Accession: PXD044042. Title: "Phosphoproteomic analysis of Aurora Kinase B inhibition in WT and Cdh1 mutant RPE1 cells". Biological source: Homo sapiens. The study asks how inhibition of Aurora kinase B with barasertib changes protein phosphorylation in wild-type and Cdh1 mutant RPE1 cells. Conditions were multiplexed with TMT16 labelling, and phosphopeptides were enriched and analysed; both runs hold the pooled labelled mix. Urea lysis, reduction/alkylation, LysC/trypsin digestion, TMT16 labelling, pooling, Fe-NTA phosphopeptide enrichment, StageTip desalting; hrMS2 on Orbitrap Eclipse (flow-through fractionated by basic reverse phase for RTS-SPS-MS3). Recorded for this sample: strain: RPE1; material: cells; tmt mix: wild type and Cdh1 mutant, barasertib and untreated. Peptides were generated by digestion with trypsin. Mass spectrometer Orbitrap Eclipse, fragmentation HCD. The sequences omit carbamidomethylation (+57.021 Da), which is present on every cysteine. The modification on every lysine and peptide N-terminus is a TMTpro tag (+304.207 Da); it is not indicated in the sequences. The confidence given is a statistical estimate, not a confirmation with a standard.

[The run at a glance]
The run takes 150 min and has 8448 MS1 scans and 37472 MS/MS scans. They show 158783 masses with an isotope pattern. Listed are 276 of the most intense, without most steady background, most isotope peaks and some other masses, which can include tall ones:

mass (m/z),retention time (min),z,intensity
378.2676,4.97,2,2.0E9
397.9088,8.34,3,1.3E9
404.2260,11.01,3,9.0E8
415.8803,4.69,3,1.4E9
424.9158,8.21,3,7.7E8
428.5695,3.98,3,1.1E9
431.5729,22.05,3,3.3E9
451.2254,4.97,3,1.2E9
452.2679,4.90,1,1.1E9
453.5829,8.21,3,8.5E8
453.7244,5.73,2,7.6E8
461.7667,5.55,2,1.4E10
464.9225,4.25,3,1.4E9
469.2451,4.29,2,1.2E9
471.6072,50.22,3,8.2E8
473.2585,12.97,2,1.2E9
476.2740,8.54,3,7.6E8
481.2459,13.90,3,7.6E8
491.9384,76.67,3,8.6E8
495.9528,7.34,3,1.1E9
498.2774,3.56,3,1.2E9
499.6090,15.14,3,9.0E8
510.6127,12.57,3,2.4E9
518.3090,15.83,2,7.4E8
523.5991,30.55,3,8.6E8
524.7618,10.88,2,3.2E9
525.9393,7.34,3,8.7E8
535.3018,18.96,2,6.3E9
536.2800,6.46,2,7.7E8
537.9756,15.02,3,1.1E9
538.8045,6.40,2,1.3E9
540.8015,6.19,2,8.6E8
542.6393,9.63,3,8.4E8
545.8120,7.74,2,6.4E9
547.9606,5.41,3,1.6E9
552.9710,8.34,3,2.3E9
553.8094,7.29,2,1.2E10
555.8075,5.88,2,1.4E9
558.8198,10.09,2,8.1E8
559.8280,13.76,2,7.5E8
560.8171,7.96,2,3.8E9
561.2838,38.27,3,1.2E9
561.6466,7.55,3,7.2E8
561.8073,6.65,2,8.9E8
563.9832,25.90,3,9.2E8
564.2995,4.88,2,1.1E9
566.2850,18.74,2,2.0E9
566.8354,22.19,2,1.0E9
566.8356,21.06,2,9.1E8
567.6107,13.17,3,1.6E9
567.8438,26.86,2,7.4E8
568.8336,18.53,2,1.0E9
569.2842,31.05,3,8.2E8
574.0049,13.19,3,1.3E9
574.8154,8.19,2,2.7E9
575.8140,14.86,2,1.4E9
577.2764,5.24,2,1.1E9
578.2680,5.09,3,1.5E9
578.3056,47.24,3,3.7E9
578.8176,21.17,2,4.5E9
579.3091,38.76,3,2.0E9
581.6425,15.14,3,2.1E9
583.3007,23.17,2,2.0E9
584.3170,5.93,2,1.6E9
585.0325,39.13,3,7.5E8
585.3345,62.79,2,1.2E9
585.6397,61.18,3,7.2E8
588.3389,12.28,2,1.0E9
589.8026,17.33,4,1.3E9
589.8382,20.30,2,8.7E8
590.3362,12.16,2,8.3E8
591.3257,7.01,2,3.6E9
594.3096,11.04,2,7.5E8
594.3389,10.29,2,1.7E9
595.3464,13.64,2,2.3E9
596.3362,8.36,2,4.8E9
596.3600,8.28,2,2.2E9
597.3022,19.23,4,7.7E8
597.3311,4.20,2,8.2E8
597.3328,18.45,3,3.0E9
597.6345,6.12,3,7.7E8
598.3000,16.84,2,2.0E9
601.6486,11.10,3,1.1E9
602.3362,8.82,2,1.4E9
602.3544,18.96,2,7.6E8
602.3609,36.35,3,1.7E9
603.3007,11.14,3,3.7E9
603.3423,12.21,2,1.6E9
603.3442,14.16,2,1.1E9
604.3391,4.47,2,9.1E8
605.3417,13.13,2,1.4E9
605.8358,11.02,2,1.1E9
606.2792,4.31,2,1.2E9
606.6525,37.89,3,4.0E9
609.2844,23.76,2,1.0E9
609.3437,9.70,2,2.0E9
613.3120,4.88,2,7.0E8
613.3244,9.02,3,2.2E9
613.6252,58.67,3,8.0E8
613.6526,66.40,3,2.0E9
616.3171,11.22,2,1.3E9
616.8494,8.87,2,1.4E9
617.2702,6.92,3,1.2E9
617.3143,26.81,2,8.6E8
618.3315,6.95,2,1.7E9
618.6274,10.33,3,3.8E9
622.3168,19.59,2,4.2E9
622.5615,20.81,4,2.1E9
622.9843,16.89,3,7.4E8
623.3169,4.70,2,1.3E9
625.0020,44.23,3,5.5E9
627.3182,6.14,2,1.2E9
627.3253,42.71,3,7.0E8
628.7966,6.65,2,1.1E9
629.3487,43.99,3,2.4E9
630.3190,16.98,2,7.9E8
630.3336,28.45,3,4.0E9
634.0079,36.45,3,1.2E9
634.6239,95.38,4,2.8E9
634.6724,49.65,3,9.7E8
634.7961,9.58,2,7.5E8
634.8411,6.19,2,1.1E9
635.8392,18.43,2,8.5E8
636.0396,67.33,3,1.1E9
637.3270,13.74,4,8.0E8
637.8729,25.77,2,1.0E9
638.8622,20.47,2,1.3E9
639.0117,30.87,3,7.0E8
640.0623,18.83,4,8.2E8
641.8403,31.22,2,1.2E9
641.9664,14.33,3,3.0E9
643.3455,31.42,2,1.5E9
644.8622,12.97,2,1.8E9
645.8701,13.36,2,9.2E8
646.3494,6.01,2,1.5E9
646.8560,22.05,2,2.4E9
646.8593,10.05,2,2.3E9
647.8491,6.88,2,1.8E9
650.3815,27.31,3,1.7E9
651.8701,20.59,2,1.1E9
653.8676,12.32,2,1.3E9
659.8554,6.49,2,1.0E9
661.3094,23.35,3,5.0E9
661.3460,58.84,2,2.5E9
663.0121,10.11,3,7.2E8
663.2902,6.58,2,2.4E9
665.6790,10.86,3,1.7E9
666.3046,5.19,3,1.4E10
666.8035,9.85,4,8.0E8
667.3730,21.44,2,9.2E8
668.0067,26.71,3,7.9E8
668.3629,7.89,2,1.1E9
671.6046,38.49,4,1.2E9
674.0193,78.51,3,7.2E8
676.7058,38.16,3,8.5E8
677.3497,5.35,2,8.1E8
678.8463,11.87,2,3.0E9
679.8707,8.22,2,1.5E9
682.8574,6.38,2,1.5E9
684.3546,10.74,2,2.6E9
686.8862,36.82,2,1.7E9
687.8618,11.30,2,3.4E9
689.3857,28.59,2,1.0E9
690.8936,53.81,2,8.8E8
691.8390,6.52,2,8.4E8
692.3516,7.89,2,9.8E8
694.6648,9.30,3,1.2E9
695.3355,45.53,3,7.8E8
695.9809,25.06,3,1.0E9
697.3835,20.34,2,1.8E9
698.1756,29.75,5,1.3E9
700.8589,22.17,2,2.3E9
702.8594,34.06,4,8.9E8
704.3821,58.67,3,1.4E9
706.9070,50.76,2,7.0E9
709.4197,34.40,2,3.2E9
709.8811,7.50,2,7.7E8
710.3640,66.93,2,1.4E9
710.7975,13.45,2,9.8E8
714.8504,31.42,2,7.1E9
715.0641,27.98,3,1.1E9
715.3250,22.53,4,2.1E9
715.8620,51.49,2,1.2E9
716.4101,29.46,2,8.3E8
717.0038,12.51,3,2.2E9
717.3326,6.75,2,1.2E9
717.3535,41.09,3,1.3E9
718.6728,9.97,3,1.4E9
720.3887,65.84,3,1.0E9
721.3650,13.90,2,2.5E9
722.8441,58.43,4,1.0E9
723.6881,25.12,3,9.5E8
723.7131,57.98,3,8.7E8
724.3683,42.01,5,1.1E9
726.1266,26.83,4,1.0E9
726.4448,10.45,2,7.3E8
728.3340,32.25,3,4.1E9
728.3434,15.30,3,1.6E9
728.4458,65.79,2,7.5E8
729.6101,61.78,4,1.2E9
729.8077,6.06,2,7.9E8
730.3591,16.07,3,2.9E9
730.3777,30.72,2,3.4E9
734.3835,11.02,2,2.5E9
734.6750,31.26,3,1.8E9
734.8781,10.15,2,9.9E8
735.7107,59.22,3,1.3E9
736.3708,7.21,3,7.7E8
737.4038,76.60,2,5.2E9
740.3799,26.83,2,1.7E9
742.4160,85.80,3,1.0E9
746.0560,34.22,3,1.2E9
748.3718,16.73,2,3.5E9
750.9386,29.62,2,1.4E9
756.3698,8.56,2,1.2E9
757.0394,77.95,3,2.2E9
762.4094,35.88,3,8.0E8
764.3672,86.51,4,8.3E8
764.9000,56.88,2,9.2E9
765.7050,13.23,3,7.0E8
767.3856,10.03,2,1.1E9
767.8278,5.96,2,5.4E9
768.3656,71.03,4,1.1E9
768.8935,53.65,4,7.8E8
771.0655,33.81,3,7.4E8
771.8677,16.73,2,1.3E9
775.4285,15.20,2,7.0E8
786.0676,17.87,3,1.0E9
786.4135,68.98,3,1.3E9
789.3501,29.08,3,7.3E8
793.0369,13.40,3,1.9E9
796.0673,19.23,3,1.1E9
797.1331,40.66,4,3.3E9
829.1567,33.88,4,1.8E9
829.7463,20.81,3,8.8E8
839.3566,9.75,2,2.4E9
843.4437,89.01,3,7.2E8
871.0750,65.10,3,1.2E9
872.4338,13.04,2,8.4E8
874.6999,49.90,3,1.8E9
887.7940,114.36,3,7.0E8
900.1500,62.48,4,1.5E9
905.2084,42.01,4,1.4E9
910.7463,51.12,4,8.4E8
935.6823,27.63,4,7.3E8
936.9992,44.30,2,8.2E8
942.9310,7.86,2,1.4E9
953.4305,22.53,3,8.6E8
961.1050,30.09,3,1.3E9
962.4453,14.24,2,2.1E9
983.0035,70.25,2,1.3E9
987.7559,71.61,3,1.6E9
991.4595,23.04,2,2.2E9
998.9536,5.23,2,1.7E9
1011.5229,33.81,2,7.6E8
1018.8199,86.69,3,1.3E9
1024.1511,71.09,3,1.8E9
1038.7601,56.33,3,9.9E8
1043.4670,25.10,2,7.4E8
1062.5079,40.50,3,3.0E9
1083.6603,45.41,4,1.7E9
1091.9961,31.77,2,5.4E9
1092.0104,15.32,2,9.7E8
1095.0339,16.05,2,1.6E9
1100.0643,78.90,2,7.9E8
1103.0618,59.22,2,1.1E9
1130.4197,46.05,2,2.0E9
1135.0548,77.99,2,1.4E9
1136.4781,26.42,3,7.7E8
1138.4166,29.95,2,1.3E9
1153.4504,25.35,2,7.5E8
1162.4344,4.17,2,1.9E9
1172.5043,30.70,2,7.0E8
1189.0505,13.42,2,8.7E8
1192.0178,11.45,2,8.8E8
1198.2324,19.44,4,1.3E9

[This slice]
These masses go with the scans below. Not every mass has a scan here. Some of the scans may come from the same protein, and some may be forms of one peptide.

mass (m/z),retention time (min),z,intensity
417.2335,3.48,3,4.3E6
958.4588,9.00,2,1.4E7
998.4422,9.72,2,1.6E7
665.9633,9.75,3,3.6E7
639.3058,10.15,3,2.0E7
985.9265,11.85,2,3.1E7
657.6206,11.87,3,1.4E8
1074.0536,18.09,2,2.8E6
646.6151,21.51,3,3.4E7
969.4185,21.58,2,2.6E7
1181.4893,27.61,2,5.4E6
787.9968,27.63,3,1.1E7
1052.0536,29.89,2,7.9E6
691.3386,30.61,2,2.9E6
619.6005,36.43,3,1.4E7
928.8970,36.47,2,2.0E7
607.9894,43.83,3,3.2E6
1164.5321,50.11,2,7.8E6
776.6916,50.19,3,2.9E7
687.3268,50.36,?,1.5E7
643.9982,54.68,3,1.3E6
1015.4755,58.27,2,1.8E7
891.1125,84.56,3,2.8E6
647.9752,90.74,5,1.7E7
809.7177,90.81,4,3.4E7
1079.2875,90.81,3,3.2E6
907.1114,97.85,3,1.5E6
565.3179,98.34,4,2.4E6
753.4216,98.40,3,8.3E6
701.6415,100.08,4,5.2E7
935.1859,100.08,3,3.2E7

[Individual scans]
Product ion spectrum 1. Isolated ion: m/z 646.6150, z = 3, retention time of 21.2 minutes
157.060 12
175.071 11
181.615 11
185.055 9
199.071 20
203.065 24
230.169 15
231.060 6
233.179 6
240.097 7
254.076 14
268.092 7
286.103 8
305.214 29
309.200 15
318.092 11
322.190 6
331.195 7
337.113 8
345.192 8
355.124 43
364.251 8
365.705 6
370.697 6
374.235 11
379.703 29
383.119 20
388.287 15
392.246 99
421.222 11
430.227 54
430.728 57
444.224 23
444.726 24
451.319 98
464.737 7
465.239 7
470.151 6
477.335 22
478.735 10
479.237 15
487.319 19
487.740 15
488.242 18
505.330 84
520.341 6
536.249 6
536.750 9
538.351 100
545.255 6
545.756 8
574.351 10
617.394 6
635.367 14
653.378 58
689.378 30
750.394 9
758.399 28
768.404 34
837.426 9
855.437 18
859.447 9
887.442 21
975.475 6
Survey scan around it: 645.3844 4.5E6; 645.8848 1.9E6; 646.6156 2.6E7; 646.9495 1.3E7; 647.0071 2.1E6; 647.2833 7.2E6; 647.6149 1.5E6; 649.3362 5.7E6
Ion assignments:
- 451.319: y1
- 538.351: y2
- 653.378: y3
- 768.404: y4
- 855.437: y5
- 392.246: b1
- 505.330: b2
- 520.341: y2-H2O
- 635.367: y3-H2O
- 750.394: y4-H2O
- 837.426: y5-H2O
- 487.319: b2-H2O
- 574.351: b3-H3PO4
- 689.378: b4-H3PO4
- 364.251: a1
- 477.335: a2
- 175.071: internal SD-CO
- 185.055: internal SD-H2O
- 203.065: internal SD
- 231.060: internal DD
- 318.092: internal SDD
- 305.214: intact tag
Matches:
1) SLS[+79.9663]DS[+79.9663]ESDDSK	probable
2) SLS[+79.9663]DSES[+79.9663]DDSK	outside chance
Too few site-determining ions to place the modification firmly.

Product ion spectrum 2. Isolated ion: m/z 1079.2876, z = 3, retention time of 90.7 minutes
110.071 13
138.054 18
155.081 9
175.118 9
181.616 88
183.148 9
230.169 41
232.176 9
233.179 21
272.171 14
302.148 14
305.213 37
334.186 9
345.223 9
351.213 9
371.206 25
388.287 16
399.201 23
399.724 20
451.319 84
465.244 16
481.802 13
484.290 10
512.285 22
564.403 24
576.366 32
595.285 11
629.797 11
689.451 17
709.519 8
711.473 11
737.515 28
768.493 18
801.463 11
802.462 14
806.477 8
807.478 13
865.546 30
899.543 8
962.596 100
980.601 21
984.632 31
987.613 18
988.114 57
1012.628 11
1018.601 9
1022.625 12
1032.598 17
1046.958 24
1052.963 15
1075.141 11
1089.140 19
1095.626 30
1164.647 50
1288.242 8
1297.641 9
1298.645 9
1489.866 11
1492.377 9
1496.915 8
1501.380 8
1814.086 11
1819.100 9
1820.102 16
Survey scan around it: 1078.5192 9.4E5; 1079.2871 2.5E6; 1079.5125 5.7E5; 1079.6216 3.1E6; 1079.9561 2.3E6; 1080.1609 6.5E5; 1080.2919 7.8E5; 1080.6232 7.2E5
Ion assignments:
- 451.319: y1
- 564.403: y2
- 711.473: y3
- 768.493: y4
- 865.546: y5
- 962.596: y6
- 481.802: y6^2
- 987.613: y16^2
- 737.515: b1
- 980.601: b3
- 1095.626: b4
- 1164.647: b5-H3PO4
- 709.519: a1
- 302.148: internal PGF
- 351.213: internal PPR
- 399.201: internal PPGF
- 512.285: internal PPGFI
- 305.213: intact tag
Matches:
1) KQDDS[+79.9663]PPRPIIGPALPPGFIK	secure

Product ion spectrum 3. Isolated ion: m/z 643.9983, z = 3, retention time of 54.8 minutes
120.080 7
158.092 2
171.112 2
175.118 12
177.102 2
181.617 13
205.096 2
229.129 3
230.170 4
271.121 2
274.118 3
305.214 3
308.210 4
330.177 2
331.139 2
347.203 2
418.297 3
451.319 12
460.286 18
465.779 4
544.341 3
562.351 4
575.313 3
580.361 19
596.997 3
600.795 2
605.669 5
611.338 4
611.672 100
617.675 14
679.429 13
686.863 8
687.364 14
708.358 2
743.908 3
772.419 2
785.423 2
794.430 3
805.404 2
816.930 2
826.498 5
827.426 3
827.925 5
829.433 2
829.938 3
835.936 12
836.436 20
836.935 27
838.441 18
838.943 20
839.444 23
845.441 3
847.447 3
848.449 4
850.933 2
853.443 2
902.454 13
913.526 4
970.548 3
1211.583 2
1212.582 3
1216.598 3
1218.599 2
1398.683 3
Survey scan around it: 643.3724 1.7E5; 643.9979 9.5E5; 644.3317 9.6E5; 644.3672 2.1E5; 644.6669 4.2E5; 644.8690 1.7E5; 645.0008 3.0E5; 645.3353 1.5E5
Ion assignments:
- 175.118: y1
- 347.203: y3
- 460.286: y4
- 575.313: y5
- 805.404: y7
- 902.454: y8
- 418.297: b1
- 158.092: y1-NH3
- 229.129: y2-NH3
- 330.177: y3-NH3
- 544.341: b3-H3PO4
- 465.779: b6-H3PO4^2
- 686.863: b10-H3PO4^2
- 611.338: prec-H3PO4^3
- 305.214: intact tag
Matches:
1) LGS[+79.9663]VMRPTEDITAR	secure

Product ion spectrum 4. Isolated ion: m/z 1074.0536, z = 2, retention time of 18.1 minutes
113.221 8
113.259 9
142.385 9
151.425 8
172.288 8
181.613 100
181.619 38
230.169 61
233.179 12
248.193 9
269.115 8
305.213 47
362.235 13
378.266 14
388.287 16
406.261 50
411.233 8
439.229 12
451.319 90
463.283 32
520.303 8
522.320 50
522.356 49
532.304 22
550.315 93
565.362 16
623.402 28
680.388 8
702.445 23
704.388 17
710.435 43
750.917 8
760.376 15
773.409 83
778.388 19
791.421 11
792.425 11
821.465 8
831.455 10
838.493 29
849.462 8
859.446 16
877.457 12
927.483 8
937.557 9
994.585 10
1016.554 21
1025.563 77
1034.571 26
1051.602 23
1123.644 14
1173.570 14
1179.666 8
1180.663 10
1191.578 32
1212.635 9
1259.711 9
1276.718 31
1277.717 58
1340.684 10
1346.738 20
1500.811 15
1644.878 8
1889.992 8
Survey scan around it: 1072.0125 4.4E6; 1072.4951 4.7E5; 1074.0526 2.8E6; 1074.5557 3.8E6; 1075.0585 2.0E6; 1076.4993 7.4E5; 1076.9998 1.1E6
Ion assignments:
- 451.319: y1
- 522.356: y2
- 623.402: y3
- 710.435: y4
- 838.493: y5
- 937.557: y6
- 994.585: y7
- 1051.602: y8
- 1179.666: y10
- 1276.718: y11
- 406.261: b1
- 463.283: b2
- 550.315: b3
- 704.388: b5
- 821.465: y5-NH3
- 1034.571: y8-NH3
- 532.304: b3-H2O
- 773.409: b6-H3PO4
- 927.483: b8-H3PO4
- 378.266: a1
- 522.320: a3
- 439.229: internal PGAGGV
- 305.213: intact tag
- 1180.663: y10 M+1
Matches:
1) TGSPGS[+79.9663]PGAGGVQSTAK	secure

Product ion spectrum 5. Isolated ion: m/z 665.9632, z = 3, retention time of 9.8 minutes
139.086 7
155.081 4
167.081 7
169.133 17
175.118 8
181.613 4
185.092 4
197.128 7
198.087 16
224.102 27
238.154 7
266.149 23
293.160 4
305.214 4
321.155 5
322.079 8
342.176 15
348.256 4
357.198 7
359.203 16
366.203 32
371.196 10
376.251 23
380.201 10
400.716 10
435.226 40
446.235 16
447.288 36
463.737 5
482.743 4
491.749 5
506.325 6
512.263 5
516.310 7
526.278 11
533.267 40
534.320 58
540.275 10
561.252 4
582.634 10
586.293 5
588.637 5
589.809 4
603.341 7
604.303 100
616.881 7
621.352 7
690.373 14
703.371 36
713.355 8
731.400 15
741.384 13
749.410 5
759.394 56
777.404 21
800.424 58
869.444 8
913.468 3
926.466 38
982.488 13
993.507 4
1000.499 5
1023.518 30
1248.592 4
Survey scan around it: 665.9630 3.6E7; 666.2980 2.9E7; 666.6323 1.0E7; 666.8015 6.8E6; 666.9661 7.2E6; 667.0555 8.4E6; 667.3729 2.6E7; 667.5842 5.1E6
Ion assignments:
- 175.118: y1
- 359.203: y3
- 446.235: y4
- 533.267: y5
- 604.303: y6
- 703.371: y7
- 800.424: y8
- 400.716: y8^2
- 561.252: y11^2
- 376.251: b1
- 447.288: b2
- 534.320: b3
- 621.352: b4
- 342.176: y3-NH3
- 586.293: y6-H2O
- 869.444: y9-H3PO4
- 435.226: y9-H3PO4^2
- 926.466: y10-H3PO4
- 463.737: y10-H3PO4^2
- 1023.518: y11-H3PO4
- 512.263: y11-H3PO4^2
- 516.310: b3-H2O
- 603.341: b4-H2O
- 690.373: b5-H2O
- 777.404: b6-H3PO4
- 348.256: a1
- 506.325: a3
- 155.081: internal PG
- 167.081: internal SP-H2O
- 169.133: internal PV-CO
- 185.092: internal SP
- 197.128: internal PV
- 322.079: internal S[+79.9663]PG
- 305.214: intact tag
Matches:
1) AASSSS[+79.9663]PGS[+79.9663]PVASSPSR	favoured
2) AASSS[+79.9663]SPGS[+79.9663]PVASSPSR	outside chance
Too few site-determining ions to place the modification firmly.

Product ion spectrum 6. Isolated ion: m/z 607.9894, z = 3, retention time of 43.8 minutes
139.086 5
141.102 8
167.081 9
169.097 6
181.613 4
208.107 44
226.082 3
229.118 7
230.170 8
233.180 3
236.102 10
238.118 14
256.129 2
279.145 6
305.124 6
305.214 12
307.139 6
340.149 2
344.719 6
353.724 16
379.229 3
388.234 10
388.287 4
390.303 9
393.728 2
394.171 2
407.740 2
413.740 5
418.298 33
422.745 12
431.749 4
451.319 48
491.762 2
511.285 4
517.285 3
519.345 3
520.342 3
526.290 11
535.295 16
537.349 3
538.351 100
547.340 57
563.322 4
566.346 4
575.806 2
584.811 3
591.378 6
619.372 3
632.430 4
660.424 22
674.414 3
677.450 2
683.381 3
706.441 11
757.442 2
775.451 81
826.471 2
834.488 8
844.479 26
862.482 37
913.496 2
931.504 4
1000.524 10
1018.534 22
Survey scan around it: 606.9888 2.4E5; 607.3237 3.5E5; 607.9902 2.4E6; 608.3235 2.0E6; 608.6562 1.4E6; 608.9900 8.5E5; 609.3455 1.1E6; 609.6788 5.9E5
Ion assignments:
- 451.319: y1
- 538.351: y2
- 706.441: y4
- 353.724: y4^2
- 418.298: b1
- 547.340: b2
- 660.424: b3
- 775.451: b4
- 862.482: b5
- 520.342: y2-H2O
- 591.378: y3-H2O
- 344.719: y4-H2O^2
- 388.234: y5-H3PO4^2
- 431.749: y6-H3PO4^2
- 757.442: b4-H2O
- 844.479: b5-H2O
- 931.504: b6-H2O
- 1018.534: b7-H3PO4
- 390.303: a1
- 519.345: a2
- 632.430: a3
- 834.488: a5
- 141.102: internal PA-CO
- 169.097: internal PA
- 229.118: internal LD
- 238.118: internal PAS-H2O
- 256.129: internal PAS
- 305.214: intact tag
Matches:
1) IELDSSS[+79.9663]PASK	probable
2) IELDSS[+79.9663]SPASK	outside chance
Too few site-determining ions to place the modification firmly.

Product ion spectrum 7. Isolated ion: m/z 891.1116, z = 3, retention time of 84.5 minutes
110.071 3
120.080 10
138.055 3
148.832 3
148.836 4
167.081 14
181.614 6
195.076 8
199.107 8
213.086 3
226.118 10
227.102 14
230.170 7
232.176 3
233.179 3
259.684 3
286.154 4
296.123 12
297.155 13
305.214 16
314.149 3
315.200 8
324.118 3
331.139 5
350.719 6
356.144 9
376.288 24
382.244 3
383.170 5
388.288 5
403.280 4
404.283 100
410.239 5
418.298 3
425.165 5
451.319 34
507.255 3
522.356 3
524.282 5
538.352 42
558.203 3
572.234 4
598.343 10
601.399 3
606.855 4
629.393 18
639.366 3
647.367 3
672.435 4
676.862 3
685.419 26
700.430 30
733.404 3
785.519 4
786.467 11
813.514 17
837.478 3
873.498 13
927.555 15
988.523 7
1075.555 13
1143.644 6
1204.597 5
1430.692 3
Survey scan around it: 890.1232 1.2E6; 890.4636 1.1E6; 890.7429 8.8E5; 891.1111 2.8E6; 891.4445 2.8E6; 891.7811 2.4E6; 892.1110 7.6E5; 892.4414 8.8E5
Ion assignments:
- 451.319: y1
- 538.352: y2
- 685.419: y3
- 786.467: y4
- 873.498: y5
- 988.523: y6
- 1075.555: y7
- 1204.597: y8
- 1430.692: y10
- 404.283: b1
- 629.393: b3
- 700.430: b4
- 813.514: b5
- 927.555: b6
- 1143.644: b8-H3PO4
- 376.288: a1
- 601.399: a3
- 672.435: a4
- 785.519: a5
- 199.107: internal PE-CO
- 226.118: internal PQ
- 227.102: internal PE
- 297.155: internal PQA
- 356.144: internal PEE
- 410.239: internal PQAL
- 524.282: internal PQALN
- 558.203: internal PEESD
- 120.080: immonium F
- 305.214: intact tag
Matches:
1) VPQALNFS[+79.9663]PEESDSTFSK	secure

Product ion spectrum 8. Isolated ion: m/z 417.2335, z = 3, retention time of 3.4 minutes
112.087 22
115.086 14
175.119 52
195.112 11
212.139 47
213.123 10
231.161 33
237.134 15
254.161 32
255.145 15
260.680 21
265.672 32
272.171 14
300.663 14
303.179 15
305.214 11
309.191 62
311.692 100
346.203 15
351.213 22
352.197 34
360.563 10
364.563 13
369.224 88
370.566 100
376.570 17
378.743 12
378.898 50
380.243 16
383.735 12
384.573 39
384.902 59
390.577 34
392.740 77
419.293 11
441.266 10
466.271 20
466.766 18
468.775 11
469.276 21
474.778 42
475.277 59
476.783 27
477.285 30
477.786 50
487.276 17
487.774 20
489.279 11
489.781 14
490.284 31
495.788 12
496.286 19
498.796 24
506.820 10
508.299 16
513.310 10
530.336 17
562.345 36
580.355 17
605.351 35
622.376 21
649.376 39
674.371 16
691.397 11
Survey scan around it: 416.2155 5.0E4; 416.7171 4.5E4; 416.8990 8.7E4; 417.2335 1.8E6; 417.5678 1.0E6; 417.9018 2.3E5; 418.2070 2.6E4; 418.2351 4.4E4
Ion assignments:
- 175.119: y1
- 272.171: y2
- 369.224: y3
- 622.376: y5
- 311.692: y5^2
- 231.161: b1^2
- 254.161: y2-H2O
- 255.145: y2-NH3
- 351.213: y3-H2O
- 352.197: y3-NH3
- 508.299: y4-NH3
- 605.351: y5-NH3
- 303.179: y5-NH3^2
- 691.397: y6-H3PO4
- 346.203: y6-H3PO4^2
- 530.336: b2-H3PO4
- 265.672: b2-H3PO4^2
- 384.573: prec-H3PO4^3
- 112.087: immonium R-NH3
- 305.214: intact tag
Matches:
1) RS[+79.9663]PRPPR	secure

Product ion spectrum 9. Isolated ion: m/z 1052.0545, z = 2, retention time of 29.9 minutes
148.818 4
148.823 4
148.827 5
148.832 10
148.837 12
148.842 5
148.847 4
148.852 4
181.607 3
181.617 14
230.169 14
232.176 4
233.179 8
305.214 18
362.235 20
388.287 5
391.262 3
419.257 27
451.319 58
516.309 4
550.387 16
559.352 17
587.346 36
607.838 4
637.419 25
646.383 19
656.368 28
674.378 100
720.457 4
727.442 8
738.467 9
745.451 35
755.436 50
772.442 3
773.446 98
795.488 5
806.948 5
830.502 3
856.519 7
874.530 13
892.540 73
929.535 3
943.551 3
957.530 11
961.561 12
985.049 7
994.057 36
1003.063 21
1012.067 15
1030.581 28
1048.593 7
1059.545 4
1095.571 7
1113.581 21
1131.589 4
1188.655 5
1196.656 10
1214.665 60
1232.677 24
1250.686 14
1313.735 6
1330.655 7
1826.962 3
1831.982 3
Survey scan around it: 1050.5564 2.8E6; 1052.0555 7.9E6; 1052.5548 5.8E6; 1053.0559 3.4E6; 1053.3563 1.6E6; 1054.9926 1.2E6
Ion assignments:
- 451.319: y1
- 550.387: y2
- 637.419: y3
- 738.467: y4
- 795.488: y5
- 892.540: y6
- 1059.545: y7
- 1330.655: y10
- 362.235: b1
- 419.257: b2
- 516.309: b3
- 587.346: b4
- 674.378: b5
- 773.446: b6
- 957.530: b8
- 720.457: y4-H2O
- 874.530: y6-H2O
- 961.561: y7-H3PO4
- 1048.593: y8-H3PO4
- 1232.677: y10-H3PO4
- 656.368: b5-H2O
- 755.436: b6-H2O
- 1113.581: b10-H3PO4
- 391.262: a2
- 559.352: a4
- 646.383: a5
- 745.451: a6
- 929.535: a8
- 1003.063: prec-H3PO4^2
- 305.214: intact tag
Matches:
1) GGPASVPSSS[+79.9663]PGTSVK	secure

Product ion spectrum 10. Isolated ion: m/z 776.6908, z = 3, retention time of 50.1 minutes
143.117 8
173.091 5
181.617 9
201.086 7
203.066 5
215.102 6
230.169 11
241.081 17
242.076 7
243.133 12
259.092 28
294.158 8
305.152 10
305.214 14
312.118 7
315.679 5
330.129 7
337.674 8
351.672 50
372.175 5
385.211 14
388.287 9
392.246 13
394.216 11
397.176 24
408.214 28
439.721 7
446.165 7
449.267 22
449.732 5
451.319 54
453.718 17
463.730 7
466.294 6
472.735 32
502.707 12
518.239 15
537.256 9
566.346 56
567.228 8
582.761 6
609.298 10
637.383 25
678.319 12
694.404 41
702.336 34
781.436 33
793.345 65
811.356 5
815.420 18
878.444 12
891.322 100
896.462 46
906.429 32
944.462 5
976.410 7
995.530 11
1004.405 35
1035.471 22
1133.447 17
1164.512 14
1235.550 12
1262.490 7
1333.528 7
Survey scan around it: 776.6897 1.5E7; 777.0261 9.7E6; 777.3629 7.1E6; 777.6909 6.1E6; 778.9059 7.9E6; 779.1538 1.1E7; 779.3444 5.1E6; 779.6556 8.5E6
Ion assignments:
- 451.319: y1
- 566.346: y2
- 637.383: y3
- 694.404: y4
- 781.436: y5
- 896.462: y6
- 995.530: y7
- 392.246: b1
- 449.267: b2
- 609.298: b3
- 891.322: b5
- 1004.405: b6
- 1133.447: b7
- 1262.490: b8
- 1333.528: b9
- 878.444: y6-H2O
- 678.319: b4-H3PO4
- 793.345: b5-H3PO4
- 906.429: b6-H3PO4
- 1035.471: b7-H3PO4
- 1164.512: b8-H3PO4
- 1235.550: b9-H3PO4
- 976.410: a6
- 173.091: internal EA-CO
- 201.086: internal EA
- 203.066: internal DS
- 215.102: internal VD
- 241.081: internal EE-H2O
- 243.133: internal LE
- 259.092: internal EE
- 312.118: internal EEA-H2O
- 330.129: internal EEA
- 372.175: internal LEE
- 305.214: intact tag
Matches:
1) SGCS[+79.9663]DLEEAVDSGADK	secure

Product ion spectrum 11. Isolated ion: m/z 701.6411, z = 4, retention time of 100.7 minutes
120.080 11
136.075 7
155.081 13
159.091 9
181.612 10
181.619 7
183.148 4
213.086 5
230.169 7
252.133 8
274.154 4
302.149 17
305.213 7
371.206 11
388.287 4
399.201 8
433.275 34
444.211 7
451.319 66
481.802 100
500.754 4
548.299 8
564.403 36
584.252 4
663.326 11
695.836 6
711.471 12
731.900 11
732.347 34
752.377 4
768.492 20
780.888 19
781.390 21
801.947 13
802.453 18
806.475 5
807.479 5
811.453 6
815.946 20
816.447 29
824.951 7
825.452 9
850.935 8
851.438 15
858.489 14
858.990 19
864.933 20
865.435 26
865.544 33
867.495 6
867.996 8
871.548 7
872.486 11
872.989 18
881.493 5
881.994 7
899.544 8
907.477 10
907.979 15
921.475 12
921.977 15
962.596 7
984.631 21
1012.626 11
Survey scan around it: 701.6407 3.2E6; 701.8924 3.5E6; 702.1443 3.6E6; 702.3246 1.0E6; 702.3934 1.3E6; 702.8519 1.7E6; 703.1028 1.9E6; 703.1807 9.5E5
Relative to scan 2, the neutral mass is about 432.31 Da lighter. The peaks in common include that scan's y1, y2, y3, y4, y5, y6 and y6^2. Moved by the same mass: scan 2's b3 to 548.299 (b2 here), b4 to 663.326 (b3 here).
Ion assignments:
- 451.319: y1
- 564.403: y2
- 711.471: y3
- 768.492: y4
- 865.544: y5
- 962.596: y6
- 481.802: y6^2
- 433.275: b1
- 548.299: b2
- 663.326: b3
- 695.836: b9^2
- 752.377: b10^2
- 780.888: b11^2
- 864.933: b13^2
- 921.475: b14^2
- 732.347: b4-H3PO4
- 731.900: b11-H3PO4^2
- 815.946: b13-H3PO4^2
- 872.486: b14-H3PO4^2
- 155.081: internal GP
- 252.133: internal PPG
- 302.149: internal PGF
- 399.201: internal PPGF
- 120.080: immonium F
- 305.213: intact tag
- 781.390: b11^2 M+1
- 816.447: b13-H3PO4^2 M+1
- 865.435: b13^2 M+1
- 872.989: b14-H3PO4^2 M+1
- 921.977: b14^2 M+1
Matches:
1) QDDS[+79.9663]PPRPIIGPALPPGFIK	secure

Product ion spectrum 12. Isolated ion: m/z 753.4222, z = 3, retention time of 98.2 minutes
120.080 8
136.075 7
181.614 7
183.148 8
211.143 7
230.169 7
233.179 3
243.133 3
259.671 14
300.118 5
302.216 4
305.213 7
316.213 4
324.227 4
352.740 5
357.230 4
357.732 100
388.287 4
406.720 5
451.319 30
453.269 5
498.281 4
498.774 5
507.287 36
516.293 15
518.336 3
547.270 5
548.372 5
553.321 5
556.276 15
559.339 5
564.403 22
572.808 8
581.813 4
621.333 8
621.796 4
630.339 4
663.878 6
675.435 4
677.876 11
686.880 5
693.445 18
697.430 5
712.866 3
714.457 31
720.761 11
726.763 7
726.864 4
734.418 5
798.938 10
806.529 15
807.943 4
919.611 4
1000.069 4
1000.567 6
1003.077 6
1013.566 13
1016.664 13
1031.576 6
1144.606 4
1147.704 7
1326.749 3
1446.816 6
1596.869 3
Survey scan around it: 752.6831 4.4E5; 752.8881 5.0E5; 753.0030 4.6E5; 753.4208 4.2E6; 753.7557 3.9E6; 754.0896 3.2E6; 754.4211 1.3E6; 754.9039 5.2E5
Ion assignments:
- 451.319: y1
- 564.403: y2
- 693.445: y3
- 806.529: y4
- 919.611: y5
- 1016.664: y6
- 1147.704: y7
- 1446.816: y10
- 518.336: b2
- 259.671: b2^2
- 316.213: b3^2
- 406.720: b4^2
- 556.276: b7^2
- 621.796: b8^2
- 726.864: b10^2
- 675.435: y3-H2O
- 714.457: b4-H3PO4
- 357.732: b4-H3PO4^2
- 1013.566: b7-H3PO4
- 507.287: b7-H3PO4^2
- 547.270: b7-H2O^2
- 1144.606: b8-H3PO4
- 572.808: b8-H3PO4^2
- 621.333: b9-H3PO4^2
- 677.876: b10-H3PO4^2
- 734.418: b11-H3PO4^2
- 1596.869: b12-H3PO4
- 798.938: b12-H3PO4^2
- 720.761: prec-H3PO4^3
- 183.148: internal PL-CO
- 211.143: internal PL
- 243.133: internal LE
- 300.118: internal PSD
- 324.227: internal PLL
- 453.269: internal PLLE
- 305.213: intact tag
Matches:
1) GRLT[+79.9663]PSDMPLLELK	secure

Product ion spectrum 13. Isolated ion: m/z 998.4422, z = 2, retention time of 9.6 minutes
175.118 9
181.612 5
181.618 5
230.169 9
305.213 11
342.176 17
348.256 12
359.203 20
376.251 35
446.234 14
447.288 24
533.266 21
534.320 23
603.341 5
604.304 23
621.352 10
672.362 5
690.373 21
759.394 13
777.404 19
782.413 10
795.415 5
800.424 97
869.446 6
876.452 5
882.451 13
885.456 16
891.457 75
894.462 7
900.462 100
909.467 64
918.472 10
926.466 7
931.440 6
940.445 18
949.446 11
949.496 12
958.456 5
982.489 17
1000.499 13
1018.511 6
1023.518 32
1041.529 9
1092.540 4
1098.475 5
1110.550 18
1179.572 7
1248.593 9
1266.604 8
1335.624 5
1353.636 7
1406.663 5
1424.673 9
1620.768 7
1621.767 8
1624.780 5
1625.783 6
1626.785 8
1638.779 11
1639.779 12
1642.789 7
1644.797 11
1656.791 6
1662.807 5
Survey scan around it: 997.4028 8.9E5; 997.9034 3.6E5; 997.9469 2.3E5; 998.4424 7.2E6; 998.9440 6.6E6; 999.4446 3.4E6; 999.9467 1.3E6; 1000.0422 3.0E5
Ion assignments:
- 175.118: y1
- 359.203: y3
- 446.234: y4
- 533.266: y5
- 604.304: y6
- 800.424: y8
- 376.251: b1
- 447.288: b2
- 534.320: b3
- 621.352: b4
- 342.176: y3-NH3
- 782.413: y8-H2O
- 869.446: y9-H3PO4
- 926.466: y10-H3PO4
- 1023.518: y11-H3PO4
- 1110.550: y12-H3PO4
- 603.341: b4-H2O
- 690.373: b5-H3PO4
- 777.404: b6-H3PO4
- 1098.475: b9-H3PO4
- 348.256: a1
- 949.446: prec-H3PO4^2
- 305.213: intact tag
Matches:
1) AASSS[+79.9663]SPGS[+79.9663]PVASSPSR	probable
2) AASSSS[+79.9663]PGS[+79.9663]PVASSPSR	outside chance
Too few site-determining ions to place the modification firmly.

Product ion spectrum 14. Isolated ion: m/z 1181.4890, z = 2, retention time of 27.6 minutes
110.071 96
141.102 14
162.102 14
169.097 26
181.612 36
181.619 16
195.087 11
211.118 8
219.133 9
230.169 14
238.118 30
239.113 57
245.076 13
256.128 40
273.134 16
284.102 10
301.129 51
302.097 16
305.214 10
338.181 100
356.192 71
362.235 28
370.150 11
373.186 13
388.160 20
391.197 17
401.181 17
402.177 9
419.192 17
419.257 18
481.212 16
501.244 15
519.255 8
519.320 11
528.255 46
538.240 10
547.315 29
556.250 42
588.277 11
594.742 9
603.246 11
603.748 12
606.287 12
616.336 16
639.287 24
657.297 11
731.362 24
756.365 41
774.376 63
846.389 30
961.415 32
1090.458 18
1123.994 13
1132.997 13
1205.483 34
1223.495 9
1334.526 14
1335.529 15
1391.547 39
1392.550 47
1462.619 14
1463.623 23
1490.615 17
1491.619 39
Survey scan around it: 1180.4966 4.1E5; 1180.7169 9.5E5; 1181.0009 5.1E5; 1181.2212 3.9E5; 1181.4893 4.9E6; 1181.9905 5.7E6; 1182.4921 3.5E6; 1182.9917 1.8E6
Ion assignments:
- 219.133: y2
- 356.192: y3
- 519.255: y4
- 606.287: y5
- 774.376: y7
- 362.235: b1
- 419.257: b2
- 547.315: b3
- 338.181: y3-H2O
- 501.244: y4-H2O
- 588.277: y5-H2O
- 756.365: y7-H2O
- 616.336: b4-H3PO4
- 731.362: b5-H3PO4
- 846.389: b6-H3PO4
- 961.415: b7-H3PO4
- 1090.458: b8-H3PO4
- 1205.483: b9-H3PO4
- 1334.526: b10-H3PO4
- 1391.547: b11-H3PO4
- 1490.615: b12-H3PO4
- 519.320: a3
- 141.102: internal PA-CO
- 169.097: internal PA
- 211.118: internal HT-CO
- 238.118: internal PAS-H2O
- 239.113: internal HT
- 245.076: internal DE
- 256.128: internal PAS
- 273.134: internal YH-CO
- 301.129: internal YH
- 302.097: internal DEG
- 370.150: internal SYH-H2O
- 388.160: internal SYH
- 402.177: internal YHT
- 419.192: internal PASY
- 556.250: internal PASYH
- 657.297: internal PASYHT
- 110.071: immonium H
- 305.214: intact tag
- 1335.529: b10-H3PO4 M+1
- 1392.550: b11-H3PO4 M+1
Matches:
1) GGQS[+79.9663]DDDEDEGVPASYHTV	secure

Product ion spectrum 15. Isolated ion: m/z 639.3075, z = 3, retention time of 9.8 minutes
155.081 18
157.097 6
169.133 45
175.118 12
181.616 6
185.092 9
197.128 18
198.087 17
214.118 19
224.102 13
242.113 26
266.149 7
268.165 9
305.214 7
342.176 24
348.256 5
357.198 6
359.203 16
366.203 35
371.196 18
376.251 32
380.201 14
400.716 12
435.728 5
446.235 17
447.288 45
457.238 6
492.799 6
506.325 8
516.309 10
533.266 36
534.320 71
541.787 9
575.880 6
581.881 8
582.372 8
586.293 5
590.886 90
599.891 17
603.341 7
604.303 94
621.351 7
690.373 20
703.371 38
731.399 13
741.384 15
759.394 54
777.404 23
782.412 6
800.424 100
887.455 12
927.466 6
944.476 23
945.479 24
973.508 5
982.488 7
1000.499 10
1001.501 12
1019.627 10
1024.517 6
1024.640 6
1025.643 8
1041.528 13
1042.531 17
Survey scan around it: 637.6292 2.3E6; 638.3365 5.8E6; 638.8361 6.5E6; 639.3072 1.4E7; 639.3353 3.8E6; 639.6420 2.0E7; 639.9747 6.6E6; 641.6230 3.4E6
Relative to scan 13, the neutral mass is about 79.97 Da lighter. Shared peaks include that scan's b3, b4, y1, y3, y4, y5, y6 and y8.
Ion assignments:
- 175.118: y1
- 359.203: y3
- 446.235: y4
- 533.266: y5
- 604.303: y6
- 703.371: y7
- 800.424: y8
- 400.716: y8^2
- 887.455: y9
- 944.476: y10
- 1041.528: y11
- 376.251: b1
- 447.288: b2
- 534.320: b3
- 621.351: b4
- 342.176: y3-NH3
- 586.293: y6-H2O
- 782.412: y8-H2O
- 516.309: b3-H2O
- 603.341: b4-H2O
- 690.373: b5-H2O
- 777.404: b6-H3PO4
- 348.256: a1
- 506.325: a3
- 155.081: internal PG
- 157.097: internal SP-CO
- 169.133: internal PV-CO
- 185.092: internal SP
- 197.128: internal PV
- 224.102: internal PGS-H2O
- 242.113: internal PGS
- 268.165: internal PVA
- 305.214: intact tag
- 945.479: y10 M+1
Matches:
1) AASSSS[+79.9663]PGSPVASSPSR	uncertain
2) AASSS[+79.9663]SPGSPVASSPSR	outside chance
Too few site-determining ions to place the modification firmly.

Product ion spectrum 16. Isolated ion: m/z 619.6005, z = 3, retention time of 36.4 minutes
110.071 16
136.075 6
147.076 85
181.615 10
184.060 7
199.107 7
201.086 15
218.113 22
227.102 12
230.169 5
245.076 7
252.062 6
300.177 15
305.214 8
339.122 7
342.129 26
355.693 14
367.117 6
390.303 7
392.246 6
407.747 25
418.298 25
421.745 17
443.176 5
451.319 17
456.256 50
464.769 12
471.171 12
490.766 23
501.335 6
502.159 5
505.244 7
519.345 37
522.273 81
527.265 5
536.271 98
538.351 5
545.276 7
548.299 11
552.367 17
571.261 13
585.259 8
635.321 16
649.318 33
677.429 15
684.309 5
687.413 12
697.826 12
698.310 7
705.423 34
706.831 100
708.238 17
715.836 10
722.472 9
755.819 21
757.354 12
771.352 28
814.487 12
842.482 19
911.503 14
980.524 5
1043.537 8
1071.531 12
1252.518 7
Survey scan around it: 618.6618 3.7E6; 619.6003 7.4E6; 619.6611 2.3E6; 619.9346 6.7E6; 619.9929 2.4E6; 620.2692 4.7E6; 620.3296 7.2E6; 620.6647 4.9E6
Ion assignments:
- 147.076: y1
- 218.113: y2
- 418.298: b1
- 519.345: b2
- 705.423: b3
- 842.482: b4
- 421.745: b4^2
- 505.244: b5^2
- 585.259: b6^2
- 698.310: b8^2
- 755.819: b9^2
- 201.086: y2-NH3
- 501.335: b2-H2O
- 687.413: b3-H2O
- 911.503: b5-H3PO4
- 456.256: b5-H3PO4^2
- 1071.531: b6-H3PO4
- 536.271: b6-H3PO4^2
- 649.318: b8-H3PO4^2
- 706.831: b9-H3PO4^2
- 771.352: b10-H3PO4^2
- 390.303: a1
- 677.429: a3
- 814.487: a4
- 199.107: internal PE-CO
- 227.102: internal PE
- 245.076: internal ED
- 342.129: internal PED
- 471.171: internal PEDE
- 502.159: internal CPED
- 110.071: immonium H
- 305.214: intact tag
Matches:
1) LTWHS[+79.9663]CPEDEAQ	secure

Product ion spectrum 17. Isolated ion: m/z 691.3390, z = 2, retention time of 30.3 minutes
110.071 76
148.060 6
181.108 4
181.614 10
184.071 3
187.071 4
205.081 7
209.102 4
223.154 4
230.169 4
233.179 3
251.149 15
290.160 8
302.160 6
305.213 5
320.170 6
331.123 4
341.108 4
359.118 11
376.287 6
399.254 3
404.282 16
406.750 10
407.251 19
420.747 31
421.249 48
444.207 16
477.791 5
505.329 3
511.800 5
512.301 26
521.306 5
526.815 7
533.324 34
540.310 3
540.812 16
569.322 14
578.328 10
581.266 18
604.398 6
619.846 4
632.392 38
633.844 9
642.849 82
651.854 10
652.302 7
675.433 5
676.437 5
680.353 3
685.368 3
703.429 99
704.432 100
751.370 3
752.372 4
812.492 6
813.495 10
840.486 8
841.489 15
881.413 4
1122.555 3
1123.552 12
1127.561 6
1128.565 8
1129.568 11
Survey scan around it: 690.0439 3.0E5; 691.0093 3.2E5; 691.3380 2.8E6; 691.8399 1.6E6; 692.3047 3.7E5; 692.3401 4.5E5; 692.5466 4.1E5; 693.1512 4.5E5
Ion assignments:
- 148.060: y1
- 205.081: y2
- 404.282: b1
- 533.324: b2
- 632.392: b3
- 703.429: b4
- 840.486: b5
- 420.747: b5^2
- 187.071: y2-H2O
- 331.123: y4-H3PO4
- 444.207: y5-H3PO4
- 581.266: y6-H3PO4
- 652.302: y7-H3PO4
- 751.370: y8-H3PO4
- 511.800: b7-H3PO4^2
- 540.310: b8-H3PO4^2
- 376.287: a1
- 505.329: a2
- 604.398: a3
- 675.433: a4
- 812.492: a5
- 181.108: internal AH-CO
- 209.102: internal AH
- 223.154: internal HI-CO
- 251.149: internal HI
- 110.071: immonium H
- 305.213: intact tag
Matches:
1) VEVAHIS[+79.9663]GGE	secure

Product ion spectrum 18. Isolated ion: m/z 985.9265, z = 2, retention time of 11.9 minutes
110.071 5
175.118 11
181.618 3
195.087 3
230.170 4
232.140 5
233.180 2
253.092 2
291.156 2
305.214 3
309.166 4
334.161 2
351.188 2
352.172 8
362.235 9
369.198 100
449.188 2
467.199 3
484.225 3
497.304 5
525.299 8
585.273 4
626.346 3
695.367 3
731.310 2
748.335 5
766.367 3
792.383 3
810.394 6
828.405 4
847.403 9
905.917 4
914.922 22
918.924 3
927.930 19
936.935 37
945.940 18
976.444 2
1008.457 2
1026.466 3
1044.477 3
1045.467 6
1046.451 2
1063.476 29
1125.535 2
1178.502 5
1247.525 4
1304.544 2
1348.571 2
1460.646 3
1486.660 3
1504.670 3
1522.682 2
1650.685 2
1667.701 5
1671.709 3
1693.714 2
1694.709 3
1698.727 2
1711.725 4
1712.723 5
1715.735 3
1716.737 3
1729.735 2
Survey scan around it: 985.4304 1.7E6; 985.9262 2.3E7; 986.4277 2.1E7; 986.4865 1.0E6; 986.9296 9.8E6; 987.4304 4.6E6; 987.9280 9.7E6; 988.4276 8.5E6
Ion assignments:
- 175.118: y1
- 232.140: y2
- 369.198: y3
- 484.225: y4
- 585.273: y5
- 748.335: y6
- 847.403: y7
- 976.444: y8
- 1063.476: y9
- 1178.502: y10
- 362.235: b1
- 525.299: b2
- 626.346: b3
- 351.188: y3-H2O
- 352.172: y3-NH3
- 467.199: y4-NH3
- 731.310: y6-NH3
- 1045.467: y9-H2O
- 1046.451: y9-NH3
- 1247.525: y11-H3PO4
- 1348.571: y12-H3PO4
- 695.367: b4-H3PO4
- 810.394: b5-H3PO4
- 1026.466: b7-H3PO4
- 1125.535: b8-H3PO4
- 1504.670: b11-H3PO4
- 497.304: a2
- 936.935: prec-H3PO4^2
- 195.087: internal HG
- 253.092: internal DH
- 110.071: immonium H
- 305.214: intact tag
Matches:
1) GYTS[+79.9663]DSEVYTDHGR	secure

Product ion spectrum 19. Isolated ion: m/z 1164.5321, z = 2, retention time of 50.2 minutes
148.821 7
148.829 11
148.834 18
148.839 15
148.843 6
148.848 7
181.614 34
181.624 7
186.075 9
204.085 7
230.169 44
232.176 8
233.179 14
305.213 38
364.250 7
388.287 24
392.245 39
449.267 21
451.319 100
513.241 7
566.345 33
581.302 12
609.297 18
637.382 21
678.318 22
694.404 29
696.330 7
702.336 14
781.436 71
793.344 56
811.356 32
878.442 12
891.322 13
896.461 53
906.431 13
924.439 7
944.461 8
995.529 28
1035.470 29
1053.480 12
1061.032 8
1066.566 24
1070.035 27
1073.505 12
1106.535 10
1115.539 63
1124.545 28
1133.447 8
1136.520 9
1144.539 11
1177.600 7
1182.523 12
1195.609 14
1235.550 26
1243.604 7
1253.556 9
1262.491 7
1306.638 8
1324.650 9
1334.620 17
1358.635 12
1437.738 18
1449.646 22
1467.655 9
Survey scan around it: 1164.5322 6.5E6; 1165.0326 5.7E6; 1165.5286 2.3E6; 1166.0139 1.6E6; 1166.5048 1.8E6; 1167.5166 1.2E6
The same neutral mass as scan 10, in a different charge state and at about the same time. The peaks in common include scan 10's b8, y1, y2, y3, y4, y5, y6 and y7.
Ion assignments:
- 451.319: y1
- 566.345: y2
- 637.382: y3
- 694.404: y4
- 781.436: y5
- 896.461: y6
- 995.529: y7
- 1066.566: y8
- 1195.609: y9
- 1324.650: y10
- 1437.738: y11
- 392.245: b1
- 449.267: b2
- 609.297: b3
- 891.322: b5
- 1133.447: b7
- 1262.491: b8
- 1177.600: y9-H2O
- 1306.638: y10-H2O
- 678.318: b4-H3PO4
- 793.344: b5-H3PO4
- 906.431: b6-H3PO4
- 1035.470: b7-H3PO4
- 1235.550: b9-H3PO4
- 1334.620: b10-H3PO4
- 1449.646: b11-H3PO4
- 364.250: a1
- 581.302: a3
- 1115.539: prec-H3PO4^2
- 305.213: intact tag
Matches:
1) SGCS[+79.9663]DLEEAVDSGADK	secure

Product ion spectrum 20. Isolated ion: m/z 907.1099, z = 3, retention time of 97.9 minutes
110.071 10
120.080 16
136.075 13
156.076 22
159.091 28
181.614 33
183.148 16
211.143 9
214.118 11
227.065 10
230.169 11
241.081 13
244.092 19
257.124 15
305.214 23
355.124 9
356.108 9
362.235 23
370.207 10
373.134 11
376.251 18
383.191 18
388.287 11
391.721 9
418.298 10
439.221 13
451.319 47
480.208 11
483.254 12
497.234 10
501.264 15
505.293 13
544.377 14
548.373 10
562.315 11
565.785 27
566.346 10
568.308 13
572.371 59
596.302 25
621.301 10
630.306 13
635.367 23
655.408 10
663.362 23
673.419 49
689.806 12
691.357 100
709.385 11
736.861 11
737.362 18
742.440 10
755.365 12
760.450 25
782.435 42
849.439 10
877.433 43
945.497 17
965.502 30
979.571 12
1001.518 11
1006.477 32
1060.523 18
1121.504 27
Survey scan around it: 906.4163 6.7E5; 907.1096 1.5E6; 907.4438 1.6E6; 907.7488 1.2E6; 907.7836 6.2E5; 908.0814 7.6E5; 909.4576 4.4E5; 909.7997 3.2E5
Ion assignments:
- 156.076: y1
- 257.124: y2
- 370.207: y3
- 755.365: y7
- 965.502: y9
- 483.254: y9^2
- 362.235: b1
- 572.371: b3
- 673.419: b4
- 760.450: b5
- 737.362: y7-H2O
- 655.408: b4-H2O
- 742.440: b5-H2O
- 1001.518: b8-H3PO4
- 544.377: a3
- 355.124: internal EEN-H2O
- 373.134: internal EEN
- 383.191: internal PLGD
- 497.234: internal PLGDN
- 596.302: internal PLGDNV
- 110.071: immonium H
- 305.214: intact tag
Matches:
1) GPLTSGS[+79.9663]DEENVALPLGDNVLTH	probable

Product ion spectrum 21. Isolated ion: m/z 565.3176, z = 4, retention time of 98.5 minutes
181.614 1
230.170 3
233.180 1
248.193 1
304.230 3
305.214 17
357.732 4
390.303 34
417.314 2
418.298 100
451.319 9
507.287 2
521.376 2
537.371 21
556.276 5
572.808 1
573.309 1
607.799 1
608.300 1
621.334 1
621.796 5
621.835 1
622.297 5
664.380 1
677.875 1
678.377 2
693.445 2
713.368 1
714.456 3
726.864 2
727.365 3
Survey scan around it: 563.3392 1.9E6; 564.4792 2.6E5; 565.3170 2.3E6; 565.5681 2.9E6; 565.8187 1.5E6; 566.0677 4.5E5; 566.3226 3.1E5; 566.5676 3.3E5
Same neutral mass as scan 12, at another charge and at about the same time. The peaks in common include that scan's b7^2, b8^2, b10^2, y1 and y3.
Ion assignments:
- 451.319: y1
- 693.445: y3
- 556.276: b7^2
- 621.796: b8^2
- 726.864: b10^2
- 714.456: b4-H3PO4
- 357.732: b4-H3PO4^2
- 507.287: b7-H3PO4^2
- 572.808: b8-H3PO4^2
- 621.334: b9-H3PO4^2
- 677.875: b10-H3PO4^2
- 305.214: intact tag
- 573.309: b8-H3PO4^2 M+1
- 621.835: b9-H3PO4^2 M+1
- 622.297: b8^2 M+1
- 678.377: b10-H3PO4^2 M+1
- 727.365: b10^2 M+1
Matches:
1) GRLT[+79.9663]PSDMPLLELK	probable

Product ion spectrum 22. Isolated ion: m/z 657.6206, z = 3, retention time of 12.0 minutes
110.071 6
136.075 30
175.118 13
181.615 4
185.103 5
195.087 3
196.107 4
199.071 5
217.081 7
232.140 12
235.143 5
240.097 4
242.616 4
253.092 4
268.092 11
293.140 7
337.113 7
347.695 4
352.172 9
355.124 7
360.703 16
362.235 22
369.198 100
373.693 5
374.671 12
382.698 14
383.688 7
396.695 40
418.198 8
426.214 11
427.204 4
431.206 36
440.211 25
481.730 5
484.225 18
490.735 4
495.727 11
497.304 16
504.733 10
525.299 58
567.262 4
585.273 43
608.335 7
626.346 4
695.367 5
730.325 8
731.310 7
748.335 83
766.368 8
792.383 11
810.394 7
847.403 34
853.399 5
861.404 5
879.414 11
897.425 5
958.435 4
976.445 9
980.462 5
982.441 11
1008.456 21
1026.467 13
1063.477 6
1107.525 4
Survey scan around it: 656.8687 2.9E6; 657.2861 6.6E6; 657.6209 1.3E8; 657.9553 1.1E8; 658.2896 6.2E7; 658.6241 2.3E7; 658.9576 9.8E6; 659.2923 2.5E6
Same neutral mass as scan 18, in a different charge state and at about the same time. The peaks in common include scan 18's y2, y3, y4, y5, y6, y7, y8 and y9.
Ion assignments:
- 175.118: y1
- 232.140: y2
- 369.198: y3
- 185.103: y3^2
- 484.225: y4
- 242.616: y4^2
- 585.273: y5
- 293.140: y5^2
- 748.335: y6
- 374.671: y6^2
- 847.403: y7
- 976.445: y8
- 1063.477: y9
- 362.235: b1
- 525.299: b2
- 626.346: b3
- 352.172: y3-NH3
- 567.262: y5-H2O
- 730.325: y6-H2O
- 731.310: y6-NH3
- 958.435: y8-H2O
- 608.335: b3-H2O
- 695.367: b4-H3PO4
- 810.394: b5-H3PO4
- 897.425: b6-H3PO4
- 1026.467: b7-H3PO4
- 497.304: a2
- 195.087: internal HG
- 199.071: internal SE-H2O
- 217.081: internal SE
- 253.092: internal DH
- 110.071: immonium H
- 136.075: immonium Y
Matches:
1) GYTS[+79.9663]DSEVYTDHGR	probable

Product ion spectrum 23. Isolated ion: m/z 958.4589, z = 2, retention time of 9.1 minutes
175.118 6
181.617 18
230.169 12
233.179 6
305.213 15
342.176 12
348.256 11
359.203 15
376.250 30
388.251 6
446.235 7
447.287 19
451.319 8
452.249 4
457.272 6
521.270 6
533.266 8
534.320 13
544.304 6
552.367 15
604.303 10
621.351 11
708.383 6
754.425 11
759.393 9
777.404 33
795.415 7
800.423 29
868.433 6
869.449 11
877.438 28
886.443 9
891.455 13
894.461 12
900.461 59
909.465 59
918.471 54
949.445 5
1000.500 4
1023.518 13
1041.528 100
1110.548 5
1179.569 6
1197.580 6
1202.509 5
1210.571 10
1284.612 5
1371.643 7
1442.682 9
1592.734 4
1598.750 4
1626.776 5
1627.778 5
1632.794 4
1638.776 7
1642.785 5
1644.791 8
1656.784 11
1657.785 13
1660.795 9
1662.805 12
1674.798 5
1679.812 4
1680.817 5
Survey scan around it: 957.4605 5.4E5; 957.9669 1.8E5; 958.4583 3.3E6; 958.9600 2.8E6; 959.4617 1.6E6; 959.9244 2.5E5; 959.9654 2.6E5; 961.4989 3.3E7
Compared with scan 13, this peptide measures about 79.97 Da lighter. Recurring here: scan 13's b3, b4, y1, y3, y4, y5, y6 and y8.
Ion assignments:
- 175.118: y1
- 359.203: y3
- 446.235: y4
- 533.266: y5
- 604.303: y6
- 800.423: y8
- 1041.528: y11
- 521.270: y11^2
- 376.250: b1
- 447.287: b2
- 534.320: b3
- 621.351: b4
- 708.383: b5
- 342.176: y3-NH3
- 869.449: y9-H2O
- 1023.518: y11-H2O
- 1110.548: y12-H3PO4
- 1197.580: y13-H3PO4
- 1284.612: y14-H3PO4
- 1371.643: y15-H3PO4
- 1442.682: y16-H3PO4
- 777.404: b6-H3PO4
- 348.256: a1
- 909.465: prec-H3PO4^2
- 949.445: prec-H2O^2
- 305.213: intact tag
Matches:
1) AASSSS[+79.9663]PGSPVASSPSR	uncertain
2) AASSSSPGS[+79.9663]PVASSPSR	uncertain
Too few site-determining ions to place the modification firmly.

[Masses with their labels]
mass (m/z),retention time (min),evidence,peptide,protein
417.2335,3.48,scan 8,RS[+79.9663]PRPPR,GBF1
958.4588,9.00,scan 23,AASSSS[+79.9663]PGSPVASSPSR (site uncertain),GBF1
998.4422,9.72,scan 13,AASSS[+79.9663]SPGS[+79.9663]PVASSPSR (site uncertain),GBF1
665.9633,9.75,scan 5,AASSSS[+79.9663]PGS[+79.9663]PVASSPSR (site uncertain),GBF1
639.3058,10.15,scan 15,AASSSS[+79.9663]PGSPVASSPSR (site uncertain),GBF1
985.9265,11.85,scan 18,GYTS[+79.9663]DSEVYTDHGR,GBF1
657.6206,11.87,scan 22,GYTS[+79.9663]DSEVYTDHGR,GBF1
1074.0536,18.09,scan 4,TGSPGS[+79.9663]PGAGGVQSTAK,DYNC1LI2
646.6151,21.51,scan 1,SLS[+79.9663]DS[+79.9663]ESDDSK (site uncertain),CBX3
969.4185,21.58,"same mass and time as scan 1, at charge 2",SLS[+79.9663]DS[+79.9663]ESDDSK (site uncertain),CBX3
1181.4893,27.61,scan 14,GGQS[+79.9663]DDDEDEGVPASYHTV,GBF1
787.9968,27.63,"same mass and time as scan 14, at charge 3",GGQS[+79.9663]DDDEDEGVPASYHTV,GBF1
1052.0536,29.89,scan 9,GGPASVPSSS[+79.9663]PGTSVK,DYNC1LI2
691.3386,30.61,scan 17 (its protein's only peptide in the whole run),VEVAHIS[+79.9663]GGE,ZBTB11 (rests on one peptide)
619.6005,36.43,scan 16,LTWHS[+79.9663]CPEDEAQ,CBX3
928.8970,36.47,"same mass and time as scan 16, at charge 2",LTWHS[+79.9663]CPEDEAQ,CBX3
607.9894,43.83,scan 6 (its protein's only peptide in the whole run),IELDSSS[+79.9663]PASK (site uncertain),CINP (rests on one peptide)
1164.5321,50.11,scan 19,SGCS[+79.9663]DLEEAVDSGADK,GBF1
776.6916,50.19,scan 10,SGCS[+79.9663]DLEEAVDSGADK,GBF1
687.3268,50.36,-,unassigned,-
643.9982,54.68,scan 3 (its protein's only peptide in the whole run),LGS[+79.9663]VMRPTEDITAR,USP35 (rests on one peptide)
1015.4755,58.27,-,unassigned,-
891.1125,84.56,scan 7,VPQALNFS[+79.9663]PEESDSTFSK,GTSE1
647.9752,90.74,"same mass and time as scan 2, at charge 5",KQDDS[+79.9663]PPRPIIGPALPPGFIK,GPALPP1
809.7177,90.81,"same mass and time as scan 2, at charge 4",KQDDS[+79.9663]PPRPIIGPALPPGFIK,GPALPP1
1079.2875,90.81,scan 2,KQDDS[+79.9663]PPRPIIGPALPPGFIK,GPALPP1
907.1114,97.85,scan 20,GPLTSGS[+79.9663]DEENVALPLGDNVLTH,DYNC1LI2
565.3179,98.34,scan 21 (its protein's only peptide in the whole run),GRLT[+79.9663]PSDMPLLELK,ASCC2 (rests on one peptide)
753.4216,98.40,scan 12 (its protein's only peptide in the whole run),GRLT[+79.9663]PSDMPLLELK,ASCC2 (rests on one peptide)
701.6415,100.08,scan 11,QDDS[+79.9663]PPRPIIGPALPPGFIK,GPALPP1
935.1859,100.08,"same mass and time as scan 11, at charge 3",QDDS[+79.9663]PPRPIIGPALPPGFIK,GPALPP1

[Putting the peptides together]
- Scans 1 and 16: 2 peptides of Chromobox protein homolog 3 (CBX3, Q13185). These scans cover residues 93-103 and 172-183 of its 183 residues.
- Scans 2 and 11: 2 peptides of GPALPP motifs-containing protein 1 (GPALPP1, Q8IXQ4). These scans cover residues 101-121 of its 340 residues.
- Scans 4, 9 and 20: 3 peptides of Cytoplasmic dynein 1 light intermediate chain 2 (DYNC1LI2, O43237). These scans cover residues 199-221, 398-413 and 441-457 of its 492 residues.
- Scans 5, 8, 10, 13, 14, 15, 18, 19, 22 and 23: 5 peptides of Golgi-specific brefeldin A-resistance guanine nucleotide exchange factor 1 (GBF1, Q92538). These scans cover residues 232-238, 660-675, 1316-1329, 1473-1491 and 1777-1793 of its 1860 residues.